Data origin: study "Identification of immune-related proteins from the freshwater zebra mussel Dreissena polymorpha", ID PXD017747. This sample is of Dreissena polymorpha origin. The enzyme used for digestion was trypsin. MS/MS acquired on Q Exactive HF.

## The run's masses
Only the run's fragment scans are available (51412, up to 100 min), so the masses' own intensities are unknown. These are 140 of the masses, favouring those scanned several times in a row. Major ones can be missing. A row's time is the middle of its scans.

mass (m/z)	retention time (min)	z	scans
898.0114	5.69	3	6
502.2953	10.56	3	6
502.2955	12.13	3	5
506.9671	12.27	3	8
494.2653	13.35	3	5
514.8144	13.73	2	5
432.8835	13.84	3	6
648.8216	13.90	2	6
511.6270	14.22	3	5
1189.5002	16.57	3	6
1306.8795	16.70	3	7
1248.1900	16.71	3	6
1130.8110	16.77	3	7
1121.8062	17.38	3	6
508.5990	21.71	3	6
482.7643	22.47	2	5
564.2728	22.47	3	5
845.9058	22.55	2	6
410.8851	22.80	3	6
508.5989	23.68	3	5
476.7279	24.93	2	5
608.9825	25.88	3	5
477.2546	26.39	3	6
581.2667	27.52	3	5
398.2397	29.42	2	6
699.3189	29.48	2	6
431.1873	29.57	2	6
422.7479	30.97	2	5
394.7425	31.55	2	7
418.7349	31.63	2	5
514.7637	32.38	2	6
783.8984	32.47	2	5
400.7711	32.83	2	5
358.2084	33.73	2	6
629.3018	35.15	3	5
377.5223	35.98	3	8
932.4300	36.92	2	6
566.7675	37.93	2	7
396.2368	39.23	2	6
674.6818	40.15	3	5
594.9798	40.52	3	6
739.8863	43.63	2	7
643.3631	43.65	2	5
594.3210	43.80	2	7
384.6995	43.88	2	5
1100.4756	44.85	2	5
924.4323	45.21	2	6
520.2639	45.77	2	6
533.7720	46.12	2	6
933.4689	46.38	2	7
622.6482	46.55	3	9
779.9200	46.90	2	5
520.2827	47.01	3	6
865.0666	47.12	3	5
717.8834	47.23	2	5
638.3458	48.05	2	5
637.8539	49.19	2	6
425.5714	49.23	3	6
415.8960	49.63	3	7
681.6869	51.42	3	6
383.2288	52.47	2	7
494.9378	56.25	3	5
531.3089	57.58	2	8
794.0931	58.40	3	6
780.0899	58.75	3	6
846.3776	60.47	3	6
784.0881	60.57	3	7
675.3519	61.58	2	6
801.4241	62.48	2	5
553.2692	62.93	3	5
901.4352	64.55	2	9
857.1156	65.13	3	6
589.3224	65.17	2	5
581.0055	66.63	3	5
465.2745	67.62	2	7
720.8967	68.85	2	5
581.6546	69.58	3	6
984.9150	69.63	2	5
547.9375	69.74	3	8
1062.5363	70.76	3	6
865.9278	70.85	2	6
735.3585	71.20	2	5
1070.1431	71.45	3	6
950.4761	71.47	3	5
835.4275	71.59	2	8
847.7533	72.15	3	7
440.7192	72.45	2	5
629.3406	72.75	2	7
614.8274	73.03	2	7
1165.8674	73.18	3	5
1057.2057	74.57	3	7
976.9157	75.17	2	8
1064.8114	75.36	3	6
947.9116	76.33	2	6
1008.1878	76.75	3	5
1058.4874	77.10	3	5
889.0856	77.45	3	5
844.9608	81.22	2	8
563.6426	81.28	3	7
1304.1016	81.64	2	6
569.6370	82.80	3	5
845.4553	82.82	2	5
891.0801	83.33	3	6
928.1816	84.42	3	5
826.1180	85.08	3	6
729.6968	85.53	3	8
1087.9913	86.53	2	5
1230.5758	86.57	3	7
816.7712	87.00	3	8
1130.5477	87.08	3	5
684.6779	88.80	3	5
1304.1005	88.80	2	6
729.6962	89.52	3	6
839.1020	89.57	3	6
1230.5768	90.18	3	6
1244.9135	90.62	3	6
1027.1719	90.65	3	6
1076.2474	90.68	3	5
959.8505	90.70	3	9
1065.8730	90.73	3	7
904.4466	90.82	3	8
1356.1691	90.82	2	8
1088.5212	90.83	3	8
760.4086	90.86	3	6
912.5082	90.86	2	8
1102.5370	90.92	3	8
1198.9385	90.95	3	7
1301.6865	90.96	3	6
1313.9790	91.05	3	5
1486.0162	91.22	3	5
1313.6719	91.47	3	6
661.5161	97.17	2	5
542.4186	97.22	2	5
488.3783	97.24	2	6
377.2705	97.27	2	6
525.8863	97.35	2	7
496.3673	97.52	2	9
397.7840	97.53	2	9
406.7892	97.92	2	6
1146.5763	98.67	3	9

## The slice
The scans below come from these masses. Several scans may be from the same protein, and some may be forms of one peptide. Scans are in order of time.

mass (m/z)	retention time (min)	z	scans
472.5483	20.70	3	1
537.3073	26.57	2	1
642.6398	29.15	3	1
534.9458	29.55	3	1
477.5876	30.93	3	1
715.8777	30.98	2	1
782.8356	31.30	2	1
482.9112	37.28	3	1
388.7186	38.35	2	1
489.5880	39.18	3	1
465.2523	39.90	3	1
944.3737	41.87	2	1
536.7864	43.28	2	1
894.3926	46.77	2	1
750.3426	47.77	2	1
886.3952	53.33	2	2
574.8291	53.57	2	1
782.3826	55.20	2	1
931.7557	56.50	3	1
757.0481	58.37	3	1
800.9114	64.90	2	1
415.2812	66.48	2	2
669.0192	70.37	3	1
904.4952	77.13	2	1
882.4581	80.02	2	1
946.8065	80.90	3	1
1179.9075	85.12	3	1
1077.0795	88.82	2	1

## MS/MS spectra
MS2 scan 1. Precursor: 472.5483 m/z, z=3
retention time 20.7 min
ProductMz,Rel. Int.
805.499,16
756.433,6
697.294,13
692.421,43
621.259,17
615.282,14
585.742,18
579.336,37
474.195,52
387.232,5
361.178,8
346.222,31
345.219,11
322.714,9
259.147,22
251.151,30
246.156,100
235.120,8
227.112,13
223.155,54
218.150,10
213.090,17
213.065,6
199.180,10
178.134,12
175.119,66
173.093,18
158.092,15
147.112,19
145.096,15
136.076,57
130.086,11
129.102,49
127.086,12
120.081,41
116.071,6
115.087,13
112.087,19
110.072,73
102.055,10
Fragment matches:
112.087	immonium R-NH3
120.081	immonium F
136.076	immonium Y
158.092	y1-NH3
175.119	y1
227.112	b2-NH3
246.156	y2
259.147	y4^2
361.178	y3
474.195	b4
585.742	b9^2
615.282	y5-NH3
621.259	b5
Best candidate: SRDDFYDRDAR, very high
Protein: RRM domain-containing protein (DPMN_064743, A0A9D4CCS4)

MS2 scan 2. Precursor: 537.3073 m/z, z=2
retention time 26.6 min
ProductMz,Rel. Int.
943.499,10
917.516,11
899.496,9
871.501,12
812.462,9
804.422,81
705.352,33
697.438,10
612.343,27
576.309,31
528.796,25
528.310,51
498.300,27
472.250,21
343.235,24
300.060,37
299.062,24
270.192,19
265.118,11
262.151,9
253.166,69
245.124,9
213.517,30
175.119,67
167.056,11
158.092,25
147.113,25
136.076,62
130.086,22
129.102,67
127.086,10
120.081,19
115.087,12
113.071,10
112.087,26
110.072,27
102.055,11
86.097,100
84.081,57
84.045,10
Fragment matches:
84.045	immonium E-H2O
86.097	immonium L/I
102.055	immonium E
112.087	immonium R-NH3
158.092	y1-NH3
175.119	y1
245.124	y2-NH3
253.166	b2-NH3
262.151	y2
270.192	b2
472.250	y8-NH3^2
498.300	b4
528.796	prec-NH3^2
576.309	y5
612.343	b5
705.352	y6
804.422	y7
812.462	b7
871.501	a8
899.496	b8
943.499	y8-NH3
Best candidate: LRVENLSSR, very high
Protein: RRM domain-containing protein (DPMN_096810, A0A9D4L936)

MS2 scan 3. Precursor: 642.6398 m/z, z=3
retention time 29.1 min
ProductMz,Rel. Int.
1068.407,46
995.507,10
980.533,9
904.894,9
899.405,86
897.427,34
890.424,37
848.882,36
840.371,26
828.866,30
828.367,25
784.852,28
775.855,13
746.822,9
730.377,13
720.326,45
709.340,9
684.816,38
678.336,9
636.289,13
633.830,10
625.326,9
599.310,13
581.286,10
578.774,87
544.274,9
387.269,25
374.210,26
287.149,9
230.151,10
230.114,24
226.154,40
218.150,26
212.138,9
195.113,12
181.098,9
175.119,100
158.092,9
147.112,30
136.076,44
Fragment matches:
136.076	immonium Y
158.092	y1-NH3
175.119	y1
212.138	b2-H2O
230.114	internal TQ
230.151	b2
287.149	y5-H2O^2
374.210	y6^2
578.774	y9^2
636.289	y10^2
684.816	y11^2
720.326	y12^2
730.377	y6-NH3
775.855	y13-H2O^2
784.852	y13^2
840.371	y14-NH3^2
848.882	y14^2
899.405	y15^2
Best candidate: KTQEAPDMYDRESLSR, very high
Protein: RRM domain-containing protein (DPMN_064743, A0A9D4CCS4)

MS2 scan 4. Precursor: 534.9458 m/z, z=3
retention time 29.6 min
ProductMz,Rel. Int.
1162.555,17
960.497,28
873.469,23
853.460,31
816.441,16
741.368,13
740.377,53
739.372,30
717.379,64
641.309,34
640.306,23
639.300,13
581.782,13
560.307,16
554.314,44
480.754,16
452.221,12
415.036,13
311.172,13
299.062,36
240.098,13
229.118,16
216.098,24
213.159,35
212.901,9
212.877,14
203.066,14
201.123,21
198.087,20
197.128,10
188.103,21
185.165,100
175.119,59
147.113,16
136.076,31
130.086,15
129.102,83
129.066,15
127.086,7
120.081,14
Fragment matches:
136.076	immonium Y
175.119	y1
185.165	a2
201.123	internal LD-CO
203.066	internal DS
213.159	b2
229.118	internal LD
480.754	y9^2
554.314	y5
581.782	y11^2
639.300	y12^2
717.379	y6
816.441	y7
873.469	y8
960.497	y9
1162.555	y11
Best candidate: IVLDSDSGVYGGHKR, very high
Protein: 1,4-alpha-glucan branching enzyme (DPMN_007701, A0A9D4MWN9)

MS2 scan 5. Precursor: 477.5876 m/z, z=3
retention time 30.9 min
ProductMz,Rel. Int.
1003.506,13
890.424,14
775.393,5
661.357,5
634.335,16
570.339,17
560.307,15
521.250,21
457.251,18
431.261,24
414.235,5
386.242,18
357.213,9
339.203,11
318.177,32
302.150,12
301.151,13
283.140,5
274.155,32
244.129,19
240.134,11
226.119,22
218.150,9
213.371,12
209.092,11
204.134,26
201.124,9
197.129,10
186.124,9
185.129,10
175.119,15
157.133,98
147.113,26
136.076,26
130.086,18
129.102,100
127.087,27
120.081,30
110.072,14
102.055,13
Fragment matches:
102.055	immonium E
129.102	y1-H2O
130.086	y1-NH3
147.113	y1
157.133	a2
185.129	b2
186.124	y2-H2O
204.134	y2
301.151	y3-NH3
318.177	y3
357.213	internal IDK
414.235	y4-NH3
431.261	y4
560.307	y5
661.357	y6
775.393	y7
890.424	y8
1003.506	y9
Best candidate: AIDKLDNTEINGK, very high
Protein: RRM domain-containing protein (DPMN_096810, A0A9D4L936)

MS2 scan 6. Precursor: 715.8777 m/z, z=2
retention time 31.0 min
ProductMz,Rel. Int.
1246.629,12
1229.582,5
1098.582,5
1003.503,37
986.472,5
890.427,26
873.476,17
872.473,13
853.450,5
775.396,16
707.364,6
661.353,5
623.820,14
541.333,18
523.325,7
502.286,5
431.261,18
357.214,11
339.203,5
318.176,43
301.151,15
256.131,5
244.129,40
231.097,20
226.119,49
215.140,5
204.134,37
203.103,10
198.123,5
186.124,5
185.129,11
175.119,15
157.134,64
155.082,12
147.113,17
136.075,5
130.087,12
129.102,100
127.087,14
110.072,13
Same neutral mass as scan 5, in a different charge state and at about the same time. The peaks in common include scan 5's y1, y2, y3, y4, y6, y7, y8 and y9.
Fragment matches:
129.102	y1-H2O
130.087	y1-NH3
147.113	y1
157.134	a2
185.129	b2
186.124	y2-H2O
203.103	internal TE-CO
204.134	y2
231.097	internal TE
244.129	internal DK
301.151	y3-NH3
318.176	y3
357.214	internal IDK
431.261	y4
523.325	b5-H2O
541.333	b5
623.820	y11^2
661.353	y6
707.364	prec-NH3^2
775.396	y7
853.450	b8-H2O
890.427	y8
986.472	y9-NH3
1003.503	y9
1246.629	y11
Best candidate: AIDKLDNTEINGK, very high
Protein: RRM domain-containing protein (DPMN_096810, A0A9D4L936)

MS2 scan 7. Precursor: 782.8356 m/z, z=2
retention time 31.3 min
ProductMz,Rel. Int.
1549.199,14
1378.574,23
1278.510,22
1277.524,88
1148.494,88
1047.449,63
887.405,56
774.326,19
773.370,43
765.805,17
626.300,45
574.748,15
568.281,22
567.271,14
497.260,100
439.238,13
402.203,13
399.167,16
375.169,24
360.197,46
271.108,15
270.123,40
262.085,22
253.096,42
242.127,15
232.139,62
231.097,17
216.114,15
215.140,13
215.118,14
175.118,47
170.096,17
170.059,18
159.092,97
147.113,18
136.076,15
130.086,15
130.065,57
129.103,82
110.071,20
Fragment matches:
110.071	immonium H
159.092	immonium W
175.118	y1
231.097	internal TE
232.139	y2
262.085	internal TC(cam)
270.123	b2-H2O
360.197	y3
399.167	b3-H2O
497.260	y4
574.748	y9^2
626.300	y5
773.370	y6
774.326	prec-NH3^2
887.405	y7
1047.449	y8
1148.494	y9
1277.524	y10
1378.574	y11
Best candidate: WTETC(cam)NFEHQGR, very high
Protein: SCP domain-containing protein (DPMN_187403, A0A9D4DN97)

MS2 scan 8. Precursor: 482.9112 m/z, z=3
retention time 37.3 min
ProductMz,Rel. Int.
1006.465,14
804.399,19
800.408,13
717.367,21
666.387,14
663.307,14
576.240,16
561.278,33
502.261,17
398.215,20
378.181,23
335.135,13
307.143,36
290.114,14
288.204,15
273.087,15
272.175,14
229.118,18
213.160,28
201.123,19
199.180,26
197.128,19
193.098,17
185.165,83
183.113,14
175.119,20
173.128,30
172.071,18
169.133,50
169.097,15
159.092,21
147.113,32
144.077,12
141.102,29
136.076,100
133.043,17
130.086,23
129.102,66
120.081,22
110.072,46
Against scan 4, the neutral mass is about 156.10 Da lighter. Shared peaks include that scan's b2. Shifted by that mass: scan 4's y5 to 398.215 (y4 here), y6 to 561.278 (y5 here), y8 to 717.367 (y7 here), y9 to 804.399 (y8 here), y11 to 1006.465 (y10 here).
Fragment matches:
110.072	immonium H
129.102	y1-H2O
130.086	y1-NH3
136.076	immonium Y
147.113	y1
185.165	a2
201.123	internal LD-CO
213.160	b2
229.118	internal LD
398.215	y4
561.278	y5
717.367	y7
804.399	y8
1006.465	y10
Best candidate: IVLDSDSGVYGGHK, very high
Protein: 1,4-alpha-glucan branching enzyme (DPMN_007701, A0A9D4MWN9)

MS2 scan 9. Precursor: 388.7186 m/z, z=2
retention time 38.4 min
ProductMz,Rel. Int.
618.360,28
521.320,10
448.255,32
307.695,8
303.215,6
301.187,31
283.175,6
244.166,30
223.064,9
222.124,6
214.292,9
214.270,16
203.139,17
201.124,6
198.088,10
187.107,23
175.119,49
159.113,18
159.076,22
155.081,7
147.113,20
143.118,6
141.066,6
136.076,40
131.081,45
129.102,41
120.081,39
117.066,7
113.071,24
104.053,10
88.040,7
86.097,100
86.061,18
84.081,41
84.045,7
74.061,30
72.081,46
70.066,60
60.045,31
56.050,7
Fragment matches:
70.066	immonium P
74.061	immonium T
84.081	immonium K-NH3
86.097	immonium L/I
120.081	immonium F
129.102	y1-H2O
131.081	a2
141.066	b2-H2O
147.113	y1
155.081	internal GP
159.076	b2
198.088	b3-H2O
244.166	y2
283.175	y3-H2O
301.187	y3
448.255	y4
618.360	y6
Best candidate: GTGLFGPK, high
Protein: Src kinase-associated phosphoprotein 2 (DPMN_081584, A0A9D3Y668)

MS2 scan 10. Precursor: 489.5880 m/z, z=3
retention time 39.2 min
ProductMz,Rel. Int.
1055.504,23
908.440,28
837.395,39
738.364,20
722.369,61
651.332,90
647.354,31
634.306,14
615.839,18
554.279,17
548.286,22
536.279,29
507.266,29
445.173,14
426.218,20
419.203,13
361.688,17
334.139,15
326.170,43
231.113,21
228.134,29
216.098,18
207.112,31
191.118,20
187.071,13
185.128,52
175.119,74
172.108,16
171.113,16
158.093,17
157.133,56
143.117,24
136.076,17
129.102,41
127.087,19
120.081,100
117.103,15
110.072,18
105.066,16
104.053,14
Fragment matches:
110.072	immonium H
120.081	immonium F
143.117	internal AV-CO
157.133	a2
158.093	y1-NH3
171.113	internal AV
175.119	y1
185.128	b2
187.071	internal AD
228.134	internal VQ
326.170	y5^2
334.139	internal FAD
361.688	y6^2
419.203	y7^2
426.218	y3
554.279	y4
634.306	y5-NH3
651.332	y5
722.369	y6
837.395	y7
908.440	y8
1055.504	y9
Best candidate: LAVQFADAPQNHR, very high
Protein: RRM domain-containing protein (DPMN_064743, A0A9D4CCS4)

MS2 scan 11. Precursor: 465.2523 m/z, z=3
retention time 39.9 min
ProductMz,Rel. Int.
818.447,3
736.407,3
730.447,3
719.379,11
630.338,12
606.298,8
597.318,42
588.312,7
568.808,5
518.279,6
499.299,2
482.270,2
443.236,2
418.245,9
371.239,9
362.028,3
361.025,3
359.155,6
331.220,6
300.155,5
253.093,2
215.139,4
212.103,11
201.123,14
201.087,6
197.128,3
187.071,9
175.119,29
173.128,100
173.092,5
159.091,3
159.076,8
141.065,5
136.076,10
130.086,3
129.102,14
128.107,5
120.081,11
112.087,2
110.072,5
Fragment matches:
112.087	immonium R-NH3
136.076	immonium Y
141.065	internal GT-H2O
159.076	internal GT
173.092	internal TA
173.128	a2
175.119	y1
201.087	internal AE
201.123	b2
300.155	internal AEV
331.220	y2
359.155	internal GTAE
418.245	y6^2
443.236	y3-NH3
518.279	y8^2
568.808	y9^2
588.312	y10-H2O^2
597.318	y10^2
606.298	y4-NH3
719.379	y5-NH3
736.407	y5
818.447	y6-NH3
Best candidate: SLGTAEVIYERR, very high
Protein: RRM domain-containing protein (DPMN_034332, A0A9D4RKU4)

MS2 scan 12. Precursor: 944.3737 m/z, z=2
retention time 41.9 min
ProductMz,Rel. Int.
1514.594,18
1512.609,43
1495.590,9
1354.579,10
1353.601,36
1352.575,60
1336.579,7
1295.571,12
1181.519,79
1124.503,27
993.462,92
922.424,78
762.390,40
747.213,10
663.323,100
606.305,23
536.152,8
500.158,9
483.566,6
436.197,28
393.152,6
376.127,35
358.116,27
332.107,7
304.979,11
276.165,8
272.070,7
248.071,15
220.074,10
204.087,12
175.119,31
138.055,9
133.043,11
Fragment matches:
133.043	a1
175.119	y1
220.074	a2
248.071	b2
276.165	y2
358.116	b3-H2O
376.127	b3
436.197	y3
536.152	b4
606.305	y5
663.323	y6
747.213	b7-NH3
762.390	y7
922.424	y8
993.462	y9
1124.503	y10
1181.519	y11
1295.571	y12
1352.575	y13
1495.590	y14-NH3
1512.609	y14
Best candidate: C(cam)SQC(cam)GNGMAC(cam)VGGLC(cam)TR, very high
Protein: SCP domain-containing protein (DPMN_187403, A0A9D4DN97)

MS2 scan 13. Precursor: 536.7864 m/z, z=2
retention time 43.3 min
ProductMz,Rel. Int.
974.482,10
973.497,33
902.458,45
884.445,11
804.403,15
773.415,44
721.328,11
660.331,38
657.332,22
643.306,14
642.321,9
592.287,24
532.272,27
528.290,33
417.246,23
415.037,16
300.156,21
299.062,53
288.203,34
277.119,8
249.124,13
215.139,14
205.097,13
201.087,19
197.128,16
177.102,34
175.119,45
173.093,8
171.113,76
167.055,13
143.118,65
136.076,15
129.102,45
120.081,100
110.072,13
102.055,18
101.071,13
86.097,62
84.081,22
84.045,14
Fragment matches:
84.045	immonium E-H2O
86.097	immonium L/I
101.071	immonium Q
102.055	immonium E
143.118	a2
171.113	b2
173.093	internal AE-CO
175.119	y1
201.087	internal AE
288.203	y2
300.156	b3
417.246	y3
532.272	y4
642.321	y5-H2O
643.306	y5-NH3
660.331	y5
773.415	y6
884.445	y7-H2O
902.458	y7
973.497	y8
Best candidate: VAELQDELR, very high
Protein: SAP domain-containing protein (DPMN_093877, A0A9D4L6K8)

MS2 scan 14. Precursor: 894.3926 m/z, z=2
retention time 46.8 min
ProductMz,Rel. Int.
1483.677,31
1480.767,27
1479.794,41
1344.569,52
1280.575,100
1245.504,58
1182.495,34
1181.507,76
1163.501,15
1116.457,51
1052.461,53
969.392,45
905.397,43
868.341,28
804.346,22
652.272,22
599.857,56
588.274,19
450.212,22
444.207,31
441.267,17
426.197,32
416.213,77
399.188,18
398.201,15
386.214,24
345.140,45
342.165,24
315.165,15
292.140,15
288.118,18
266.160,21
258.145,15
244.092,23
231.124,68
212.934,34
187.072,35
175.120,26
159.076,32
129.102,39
Fragment matches:
159.076	b2
175.120	y1
244.092	internal GEG
288.118	b3
345.140	b4
386.214	y3-CH4SO
416.213	a5
426.197	b5-H2O
444.207	b5
450.212	y3
588.274	y5-CH4SO
652.272	y5
804.346	y7-CH4SO
868.341	y7
905.397	y8-CH4SO
969.392	y8
1052.461	y9-CH4SO
1116.457	y9
1181.507	y10-CH4SO
1245.504	y10
1280.575	y11-CH4SO
1344.569	y11
Best candidate: TGEGVVEFTSESDM(ox)QR, very high
Protein: RRM domain-containing protein (DPMN_096810, A0A9D4L936)

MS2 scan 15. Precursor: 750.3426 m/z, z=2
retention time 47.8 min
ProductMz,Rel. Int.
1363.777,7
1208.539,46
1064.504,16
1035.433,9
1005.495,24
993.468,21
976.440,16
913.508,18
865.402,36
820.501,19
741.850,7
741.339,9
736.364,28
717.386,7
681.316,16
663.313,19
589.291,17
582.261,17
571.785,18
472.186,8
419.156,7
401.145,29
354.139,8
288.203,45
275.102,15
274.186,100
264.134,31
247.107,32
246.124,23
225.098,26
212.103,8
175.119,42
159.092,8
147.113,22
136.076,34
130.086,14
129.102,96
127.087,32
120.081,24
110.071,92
Fragment matches:
120.081	immonium F
136.076	immonium Y
175.119	y1
264.134	a2
274.186	y2
275.102	b2-NH3
419.156	b4-NH3
589.291	y5
736.364	y6
741.339	prec-H2O^2
865.402	y7
976.440	y8-NH3
993.468	y8
1064.504	y9
1208.539	y11
Best candidate: QYGSAQEFAEDVR, very high
Protein: Uncharacterized protein (DPMN_150085, A0A9D4FER3)
Likely interfering peptide: HSEIDVPNLHVIK [z=2] - y1 147.113, b2 225.098, b3 354.139, b6 681.316, y7 820.501, b9 1005.495

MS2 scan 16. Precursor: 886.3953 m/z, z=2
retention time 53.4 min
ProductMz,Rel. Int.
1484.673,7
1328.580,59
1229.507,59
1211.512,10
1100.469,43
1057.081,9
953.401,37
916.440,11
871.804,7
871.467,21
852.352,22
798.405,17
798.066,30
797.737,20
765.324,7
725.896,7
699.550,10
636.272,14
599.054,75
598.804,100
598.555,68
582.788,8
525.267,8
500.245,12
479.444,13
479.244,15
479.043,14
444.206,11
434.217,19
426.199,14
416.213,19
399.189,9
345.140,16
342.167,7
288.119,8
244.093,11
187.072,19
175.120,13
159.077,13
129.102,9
Compared with scan 14, this peptide measures about 15.99 Da lighter. Recurring here: that scan's b2, b3, b4, b5 and y1. Moved by the same mass: scan 14's y3 to 434.217, y5 to 636.272, y7 to 852.352, y8 to 953.401, y9 to 1100.469.
Fragment matches:
159.077	b2
175.120	y1
187.072	internal GE
244.093	internal GEG
288.119	b3
345.140	b4
416.213	a5
426.199	b5-H2O
434.217	y3
444.206	b5
525.267	b6-H2O
636.272	y5
765.324	y6
852.352	y7
953.401	y8
1100.469	y9
1211.512	y10-H2O
1229.507	y10
1328.580	y11
1484.673	y13
Best candidate: TGEGVVEFTSESDMQR, very high
Protein: RRM domain-containing protein (DPMN_096810, A0A9D4L936)

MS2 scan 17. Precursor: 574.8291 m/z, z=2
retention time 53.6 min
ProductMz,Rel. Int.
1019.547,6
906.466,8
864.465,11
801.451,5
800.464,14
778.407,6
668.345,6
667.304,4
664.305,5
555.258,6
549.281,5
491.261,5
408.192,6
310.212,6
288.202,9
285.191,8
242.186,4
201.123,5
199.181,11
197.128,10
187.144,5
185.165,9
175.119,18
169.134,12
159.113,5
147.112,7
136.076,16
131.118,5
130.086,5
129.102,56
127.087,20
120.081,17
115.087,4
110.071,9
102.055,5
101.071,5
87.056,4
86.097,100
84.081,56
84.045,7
Fragment matches:
84.045	immonium E-H2O
84.081	immonium K-NH3
86.097	immonium L/I
101.071	immonium Q
102.055	immonium E
120.081	immonium F
175.119	y1
242.186	b2
288.202	y2
778.407	y6
906.466	y7
1019.547	y8
Best candidate: KLQDVFEIR picked at isotope +1, high
Protein: Uncharacterized protein (DPMN_150085, A0A9D4FER3)

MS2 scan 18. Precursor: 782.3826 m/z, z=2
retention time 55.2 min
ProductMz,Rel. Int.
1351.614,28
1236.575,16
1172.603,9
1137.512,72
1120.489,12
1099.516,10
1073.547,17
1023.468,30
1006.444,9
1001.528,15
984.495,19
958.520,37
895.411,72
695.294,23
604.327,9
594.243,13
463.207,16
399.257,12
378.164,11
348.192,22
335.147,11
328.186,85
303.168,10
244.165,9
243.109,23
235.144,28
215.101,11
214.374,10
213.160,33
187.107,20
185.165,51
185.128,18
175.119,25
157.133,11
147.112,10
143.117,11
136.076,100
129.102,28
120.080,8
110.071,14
Fragment matches:
175.119	y1
185.165	a2
187.107	internal DV-CO
213.160	b2
215.101	internal DV
243.109	internal NQ
328.186	b3
335.147	y2
463.207	y3
594.243	y4
695.294	y5
895.411	y7
1006.444	y8-NH3
1023.468	y8
1120.489	y9-NH3
1137.512	y9
1236.575	y10
1351.614	y11
Best candidate: VLDVNQISTMQC(cam)R, very high
Protein: 26S proteasome non-ATPase regulatory subunit 13 (DPMN_040898, A0A9D4CXK3)

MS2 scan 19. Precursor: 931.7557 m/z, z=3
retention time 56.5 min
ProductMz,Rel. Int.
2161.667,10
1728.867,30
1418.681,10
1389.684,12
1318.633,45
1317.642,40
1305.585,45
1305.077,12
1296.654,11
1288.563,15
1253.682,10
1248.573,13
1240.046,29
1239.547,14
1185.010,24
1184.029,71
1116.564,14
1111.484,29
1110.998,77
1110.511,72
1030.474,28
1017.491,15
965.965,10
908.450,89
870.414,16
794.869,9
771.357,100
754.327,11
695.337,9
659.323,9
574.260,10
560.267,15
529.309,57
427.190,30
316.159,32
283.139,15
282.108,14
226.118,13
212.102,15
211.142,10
Fragment matches:
212.102	internal PN
226.118	internal PQ
282.108	b3-NH3
427.190	b4
560.267	y4
574.260	b5
754.327	y6-NH3
771.357	y6
870.414	y7
908.450	y15^2
965.965	y16^2
1017.491	y8
1030.474	y17^2
1110.511	y18^2
1116.564	y9
1184.029	y19^2
1239.547	y20-NH3^2
1240.046	y20-NH3^2 M+1
1305.077	y21^2
1728.867	y14
Best candidate: SPNQFC(cam)EDSNINRDVFVPNPQC(cam)R, very high
Protein: E3 ubiquitin-protein ligase HECTD3 (DPMN_089895, A0A9D4KXM8)

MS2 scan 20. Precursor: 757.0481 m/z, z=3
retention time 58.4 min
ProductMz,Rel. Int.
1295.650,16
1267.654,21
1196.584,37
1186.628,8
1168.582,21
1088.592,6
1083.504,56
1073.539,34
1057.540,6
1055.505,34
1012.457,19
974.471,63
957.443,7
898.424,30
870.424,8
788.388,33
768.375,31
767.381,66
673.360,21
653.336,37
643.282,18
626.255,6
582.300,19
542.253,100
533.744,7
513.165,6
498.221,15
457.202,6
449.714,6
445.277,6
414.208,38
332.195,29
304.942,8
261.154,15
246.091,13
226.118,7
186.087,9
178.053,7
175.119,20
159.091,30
Fragment matches:
159.091	immonium W
186.087	internal AN
246.091	internal NM
261.154	y2
332.195	y3
414.208	b3
445.277	y4
449.714	b8^2
457.202	internal DNNI
498.221	b9-NH3^2
533.744	b10-NH3^2
542.253	b10^2
582.300	b5
653.336	b6
673.360	y6
767.381	b7
788.388	y7
870.424	a8
898.424	b8
957.443	y8-NH3
974.471	y8
1012.457	b9
1055.505	a10
1073.539	y9
1083.504	b10
1168.582	a11
1186.628	y10
1196.584	b11
1267.654	a12
1295.650	b12
Best candidate: RQEPAANMNALVWDNNIANK, high
Protein: SCP domain-containing protein (DPMN_187403, A0A9D4DN97)

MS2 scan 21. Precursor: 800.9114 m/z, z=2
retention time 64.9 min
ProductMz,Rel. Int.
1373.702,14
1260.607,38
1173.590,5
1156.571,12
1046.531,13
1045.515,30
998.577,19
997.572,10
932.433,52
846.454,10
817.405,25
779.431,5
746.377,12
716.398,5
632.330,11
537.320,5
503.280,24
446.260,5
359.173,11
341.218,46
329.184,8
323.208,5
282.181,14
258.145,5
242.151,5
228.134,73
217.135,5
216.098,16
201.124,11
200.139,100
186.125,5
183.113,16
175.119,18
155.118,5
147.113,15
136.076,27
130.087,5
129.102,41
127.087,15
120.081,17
Fragment matches:
129.102	y1-H2O
130.087	y1-NH3
147.113	y1
183.113	internal LS-H2O
200.139	a2
201.124	internal LS
216.098	internal SQ
228.134	b2
242.151	internal QI
258.145	y2-H2O
323.208	b3-H2O
329.184	internal LSQ
341.218	b3
446.260	y4
503.280	y5
632.330	y6
817.405	y8
932.433	y9
1045.515	y10
1260.607	y12
1373.702	y13
Best candidate: NLLSQIDANEGGLEK, very high
Protein: 1,4-alpha-glucan branching enzyme (DPMN_007701, A0A9D4MWN9)

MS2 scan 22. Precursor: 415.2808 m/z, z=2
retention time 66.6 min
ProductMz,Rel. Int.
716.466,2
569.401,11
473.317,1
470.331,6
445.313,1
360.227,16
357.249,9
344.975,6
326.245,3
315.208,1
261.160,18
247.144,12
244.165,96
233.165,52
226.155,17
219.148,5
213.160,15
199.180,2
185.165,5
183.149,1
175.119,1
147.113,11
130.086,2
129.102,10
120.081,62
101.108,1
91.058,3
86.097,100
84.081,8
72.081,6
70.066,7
Fragment matches:
70.066	immonium P
72.081	immonium V
84.081	immonium K-NH3
86.097	immonium L/I
101.108	immonium K
120.081	immonium F
129.102	y1-H2O
130.086	y1-NH3
147.113	y1
185.165	internal VI-CO
213.160	internal VI
219.148	internal FV-CO
226.155	y2-H2O
233.165	a2
244.165	y2
247.144	internal FV
261.160	b2
326.245	internal VII
357.249	y3
360.227	b3
445.313	a4
470.331	y4
473.317	b4
569.401	y5
716.466	y6
Best candidate: LFVIIPK, very high
Protein: RRM domain-containing protein (DPMN_064743, A0A9D4CCS4)

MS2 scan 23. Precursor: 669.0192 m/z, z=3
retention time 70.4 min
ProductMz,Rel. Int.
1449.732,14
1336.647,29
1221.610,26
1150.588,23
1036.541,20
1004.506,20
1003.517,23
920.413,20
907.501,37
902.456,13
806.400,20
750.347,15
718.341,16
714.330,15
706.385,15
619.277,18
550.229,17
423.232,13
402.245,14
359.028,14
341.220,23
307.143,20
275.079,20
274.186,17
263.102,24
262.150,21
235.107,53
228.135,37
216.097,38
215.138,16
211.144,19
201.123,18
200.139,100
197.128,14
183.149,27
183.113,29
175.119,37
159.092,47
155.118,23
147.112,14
Compared with scan 21, the neutral mass is about 404.23 Da heavier. Recurring here: that scan's b2 and b3. Shifted by that mass: that scan's y5 to 907.501 (y8 here), y6 to 1036.541 (y9 here), y8 to 1221.610 (y11 here), y9 to 1336.647 (y12 here), y10 to 1449.732 (y13 here).
Fragment matches:
175.119	y1
200.139	a2
228.135	b2
341.220	b3
423.232	y3
907.501	y8
1036.541	y9
1150.588	y10
1221.610	y11
1336.647	y12
1449.732	y13
Best candidate: NLLSQIDANEGGLEKFTR, very high
Protein: 1,4-alpha-glucan branching enzyme (DPMN_007701, A0A9D4MWN9)

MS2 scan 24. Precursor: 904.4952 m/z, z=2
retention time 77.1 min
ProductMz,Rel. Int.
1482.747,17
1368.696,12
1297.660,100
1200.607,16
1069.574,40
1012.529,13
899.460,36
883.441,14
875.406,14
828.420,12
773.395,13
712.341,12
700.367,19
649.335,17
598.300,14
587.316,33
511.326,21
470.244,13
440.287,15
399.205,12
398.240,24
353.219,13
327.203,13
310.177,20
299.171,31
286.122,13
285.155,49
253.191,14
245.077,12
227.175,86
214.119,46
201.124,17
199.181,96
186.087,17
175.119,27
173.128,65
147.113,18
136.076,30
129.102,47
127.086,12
Fragment matches:
129.102	y1-H2O
136.076	immonium Y
147.113	y1
186.087	internal NA
199.181	a2
214.119	internal VN
227.175	b2
285.155	internal VNA
286.122	internal PMG
310.177	y2
327.203	internal IVN
398.240	internal IVNA
399.205	internal PMGL
440.287	b4
470.244	internal PMGLA
511.326	b5
598.300	internal PMGLAQ
649.335	y11^2
700.367	y5
828.420	y6
899.460	y7
1069.574	y9
1200.607	y10
1297.660	y11
1368.696	y12
1482.747	y13
Best candidate: LIVNAPMGLAQNYLYK, very high
Protein: RRM domain-containing protein (DPMN_064743, A0A9D4CCS4)

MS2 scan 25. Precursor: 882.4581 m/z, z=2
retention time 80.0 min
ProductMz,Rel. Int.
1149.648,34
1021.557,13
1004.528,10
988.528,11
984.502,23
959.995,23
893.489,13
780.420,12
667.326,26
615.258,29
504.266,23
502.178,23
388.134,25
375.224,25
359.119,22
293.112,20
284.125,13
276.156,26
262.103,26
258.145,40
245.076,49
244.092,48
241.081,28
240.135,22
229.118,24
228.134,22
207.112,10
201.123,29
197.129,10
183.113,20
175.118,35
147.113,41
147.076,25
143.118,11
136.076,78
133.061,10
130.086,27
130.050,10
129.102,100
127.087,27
Fragment matches:
129.102	y1-H2O
130.086	y1-NH3
136.076	immonium Y
147.113	y1
201.123	internal EV-CO
228.134	internal NL
229.118	internal EV
241.081	b2-H2O
244.092	internal EN
245.076	internal DE
258.145	y2-H2O
276.156	y2
293.112	internal YE
359.119	internal DEN
375.224	y3
388.134	b3
502.178	b4
504.266	y4
615.258	b5
667.326	y5
780.420	y6
893.489	y7
984.502	b8
1004.528	y8-NH3
1021.557	y8
1149.648	y9
Best candidate: (ac)-TDENLKQLLYEVEK, very high
Protein: Src kinase-associated phosphoprotein 2 (DPMN_081584, A0A9D3Y668)

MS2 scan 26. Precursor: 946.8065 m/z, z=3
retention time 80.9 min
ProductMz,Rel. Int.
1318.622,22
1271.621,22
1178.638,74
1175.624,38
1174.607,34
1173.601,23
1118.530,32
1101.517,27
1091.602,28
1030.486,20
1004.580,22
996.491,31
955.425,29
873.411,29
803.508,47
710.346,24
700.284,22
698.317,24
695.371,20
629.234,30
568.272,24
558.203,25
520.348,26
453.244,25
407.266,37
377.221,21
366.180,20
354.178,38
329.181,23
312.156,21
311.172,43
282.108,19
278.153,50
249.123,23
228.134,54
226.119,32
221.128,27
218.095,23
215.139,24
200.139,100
Fragment matches:
200.139	a2
228.134	b2
278.153	y2
311.172	y5^2
312.156	b3-NH3
329.181	b3
377.221	y3
996.491	y17^2
1318.622	y11
Best candidate: NLTFEEISSETRLPENEVEMLVMK, high
Protein: 26S proteasome non-ATPase regulatory subunit 13 (DPMN_040898, A0A9D4CXK3)

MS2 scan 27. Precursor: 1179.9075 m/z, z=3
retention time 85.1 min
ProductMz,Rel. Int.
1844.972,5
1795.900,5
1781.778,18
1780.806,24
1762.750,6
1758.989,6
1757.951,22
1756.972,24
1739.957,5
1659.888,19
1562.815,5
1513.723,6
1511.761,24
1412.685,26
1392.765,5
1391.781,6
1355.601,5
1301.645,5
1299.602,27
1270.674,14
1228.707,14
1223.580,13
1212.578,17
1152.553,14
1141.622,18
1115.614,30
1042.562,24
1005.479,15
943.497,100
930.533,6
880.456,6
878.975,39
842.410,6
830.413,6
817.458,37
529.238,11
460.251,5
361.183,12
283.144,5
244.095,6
Fragment matches:
361.183	y3
460.251	y4
529.238	internal PPGNY
817.458	y7
842.410	b8
878.975	y16^2
930.533	y8
1005.479	b9
1115.614	y10
1152.553	b10
1223.580	b11
1228.707	y11
1391.781	y12
1562.815	y14
1659.888	y15
1756.972	y16
1762.750	b15-H2O
1780.806	b15
Best candidate: NGTDRNALYFAC(cam)FYSPPGNYIGQLPFIVGER picked at isotope +1, high
Protein: SCP domain-containing protein (DPMN_187403, A0A9D4DN97)

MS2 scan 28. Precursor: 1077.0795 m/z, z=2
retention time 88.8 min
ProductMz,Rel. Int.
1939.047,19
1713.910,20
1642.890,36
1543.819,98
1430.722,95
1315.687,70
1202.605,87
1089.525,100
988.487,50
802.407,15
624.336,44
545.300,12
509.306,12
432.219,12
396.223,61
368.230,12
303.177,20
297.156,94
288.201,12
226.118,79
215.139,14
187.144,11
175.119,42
Fragment matches:
175.119	y1
187.144	a2
215.139	b2
226.118	internal PQ
297.156	internal PQA
303.177	y2
396.223	internal PQAV
432.219	y3
509.306	internal PQAVL
545.300	y4
624.336	internal PQAVLD
802.407	y6
988.487	y7
1089.525	y8
1202.605	y9
1315.687	y10
1430.722	y11
1543.819	y12
1642.890	y13
1713.910	y14
1939.047	y16
Best candidate: TIPQAVLDLLTWQELEQR, very high
Protein: E3 ubiquitin-protein ligase HECTD3 (DPMN_089895, A0A9D4KXM8)

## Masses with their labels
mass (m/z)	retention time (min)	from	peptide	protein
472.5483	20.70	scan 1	SRDDFYDRDAR	RRM domain-containing protein (A0A9D4CCS4)
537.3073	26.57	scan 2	LRVENLSSR	RRM domain-containing protein (A0A9D4L936)
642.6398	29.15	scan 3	KTQEAPDMYDRESLSR	RRM domain-containing protein (A0A9D4CCS4)
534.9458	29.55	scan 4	IVLDSDSGVYGGHKR	1,4-alpha-glucan branching enzyme (A0A9D4MWN9)
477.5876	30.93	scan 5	AIDKLDNTEINGK	RRM domain-containing protein (A0A9D4L936)
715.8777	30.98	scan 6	AIDKLDNTEINGK	RRM domain-containing protein (A0A9D4L936)
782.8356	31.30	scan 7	WTETC(cam)NFEHQGR	SCP domain-containing protein (A0A9D4DN97)
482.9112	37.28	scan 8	IVLDSDSGVYGGHK	1,4-alpha-glucan branching enzyme (A0A9D4MWN9)
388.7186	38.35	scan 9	GTGLFGPK	Src kinase-associated phosphoprotein 2 (A0A9D3Y668)
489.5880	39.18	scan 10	LAVQFADAPQNHR	RRM domain-containing protein (A0A9D4CCS4)
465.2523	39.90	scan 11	SLGTAEVIYERR	RRM domain-containing protein (A0A9D4RKU4)
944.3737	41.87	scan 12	C(cam)SQC(cam)GNGMAC(cam)VGGLC(cam)TR	SCP domain-containing protein (A0A9D4DN97)
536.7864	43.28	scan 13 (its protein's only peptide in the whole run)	VAELQDELR	SAP domain-containing protein (A0A9D4L6K8) (rests on one peptide)
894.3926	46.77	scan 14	TGEGVVEFTSESDM(ox)QR	RRM domain-containing protein (A0A9D4L936)
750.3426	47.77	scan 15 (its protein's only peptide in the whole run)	QYGSAQEFAEDVR	Uncharacterized protein (A0A9D4FER3) (rests on one peptide)
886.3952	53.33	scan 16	TGEGVVEFTSESDMQR	RRM domain-containing protein (A0A9D4L936)
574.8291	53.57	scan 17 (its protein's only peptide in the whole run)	KLQDVFEIR picked at isotope +1	Uncharacterized protein (A0A9D4FER3) (rests on one peptide)
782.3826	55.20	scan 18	VLDVNQISTMQC(cam)R	26S proteasome non-ATPase regulatory subunit 13 (A0A9D4CXK3)
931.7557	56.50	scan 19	SPNQFC(cam)EDSNINRDVFVPNPQC(cam)R	E3 ubiquitin-protein ligase HECTD3 (A0A9D4KXM8)
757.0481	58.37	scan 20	RQEPAANMNALVWDNNIANK	SCP domain-containing protein (A0A9D4DN97)
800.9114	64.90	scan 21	NLLSQIDANEGGLEK	1,4-alpha-glucan branching enzyme (A0A9D4MWN9)
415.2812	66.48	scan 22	LFVIIPK	RRM domain-containing protein (A0A9D4CCS4)
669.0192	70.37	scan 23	NLLSQIDANEGGLEKFTR	1,4-alpha-glucan branching enzyme (A0A9D4MWN9)
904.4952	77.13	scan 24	LIVNAPMGLAQNYLYK	RRM domain-containing protein (A0A9D4CCS4)
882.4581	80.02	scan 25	(ac)-TDENLKQLLYEVEK	Src kinase-associated phosphoprotein 2 (A0A9D3Y668)
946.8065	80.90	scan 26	NLTFEEISSETRLPENEVEMLVMK	26S proteasome non-ATPase regulatory subunit 13 (A0A9D4CXK3)
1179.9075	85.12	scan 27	NGTDRNALYFAC(cam)FYSPPGNYIGQLPFIVGER picked at isotope +1	SCP domain-containing protein (A0A9D4DN97)
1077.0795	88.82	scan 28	TIPQAVLDLLTWQELEQR	E3 ubiquitin-protein ligase HECTD3 (A0A9D4KXM8)

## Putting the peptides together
- Scans 1, 3, 10, 22 and 24: 5 peptides of RRM domain-containing protein (DPMN_064743, A0A9D4CCS4). These scans cover residues 107-113, 178-193, 241-251, 304-319 and 367-379 of its 577 residues.
- Scans 2, 5, 6, 14 and 16: 3 peptides of RRM domain-containing protein (DPMN_096810, A0A9D4L936). These scans cover residues 144-152 and 179-207 of its 268 residues.
- Scans 4, 8, 21 and 23: 4 peptides of 1,4-alpha-glucan branching enzyme (DPMN_007701, A0A9D4MWN9). These scans cover residues 36-53 and 637-651 of its 688 residues.
- Scans 7, 12, 20 and 27: 4 peptides of SCP domain-containing protein (DPMN_187403, A0A9D4DN97). These scans cover residues 43-62, 66-77 and 148-195 of its 200 residues.
- Scans 9 and 25: 2 peptides of Src kinase-associated phosphoprotein 2 (DPMN_081584, A0A9D3Y668). These scans cover residues 2-15 and 115-122 of its 423 residues.
- Scans 15 and 17: 2 peptides of Uncharacterized protein (DPMN_150085, A0A9D4FER3). These scans cover residues 431-443 and 465-473 of its 914 residues.
- Scans 18 and 26: 2 peptides of 26S proteasome non-ATPase regulatory subunit 13 (DPMN_040898, A0A9D4CXK3). These scans cover residues 292-315 and 342-354 of its 378 residues.
- Scans 19 and 28: 2 peptides of E3 ubiquitin-protein ligase HECTD3 (DPMN_089895, A0A9D4KXM8). These scans cover residues 503-525 and 657-674 of its 791 residues.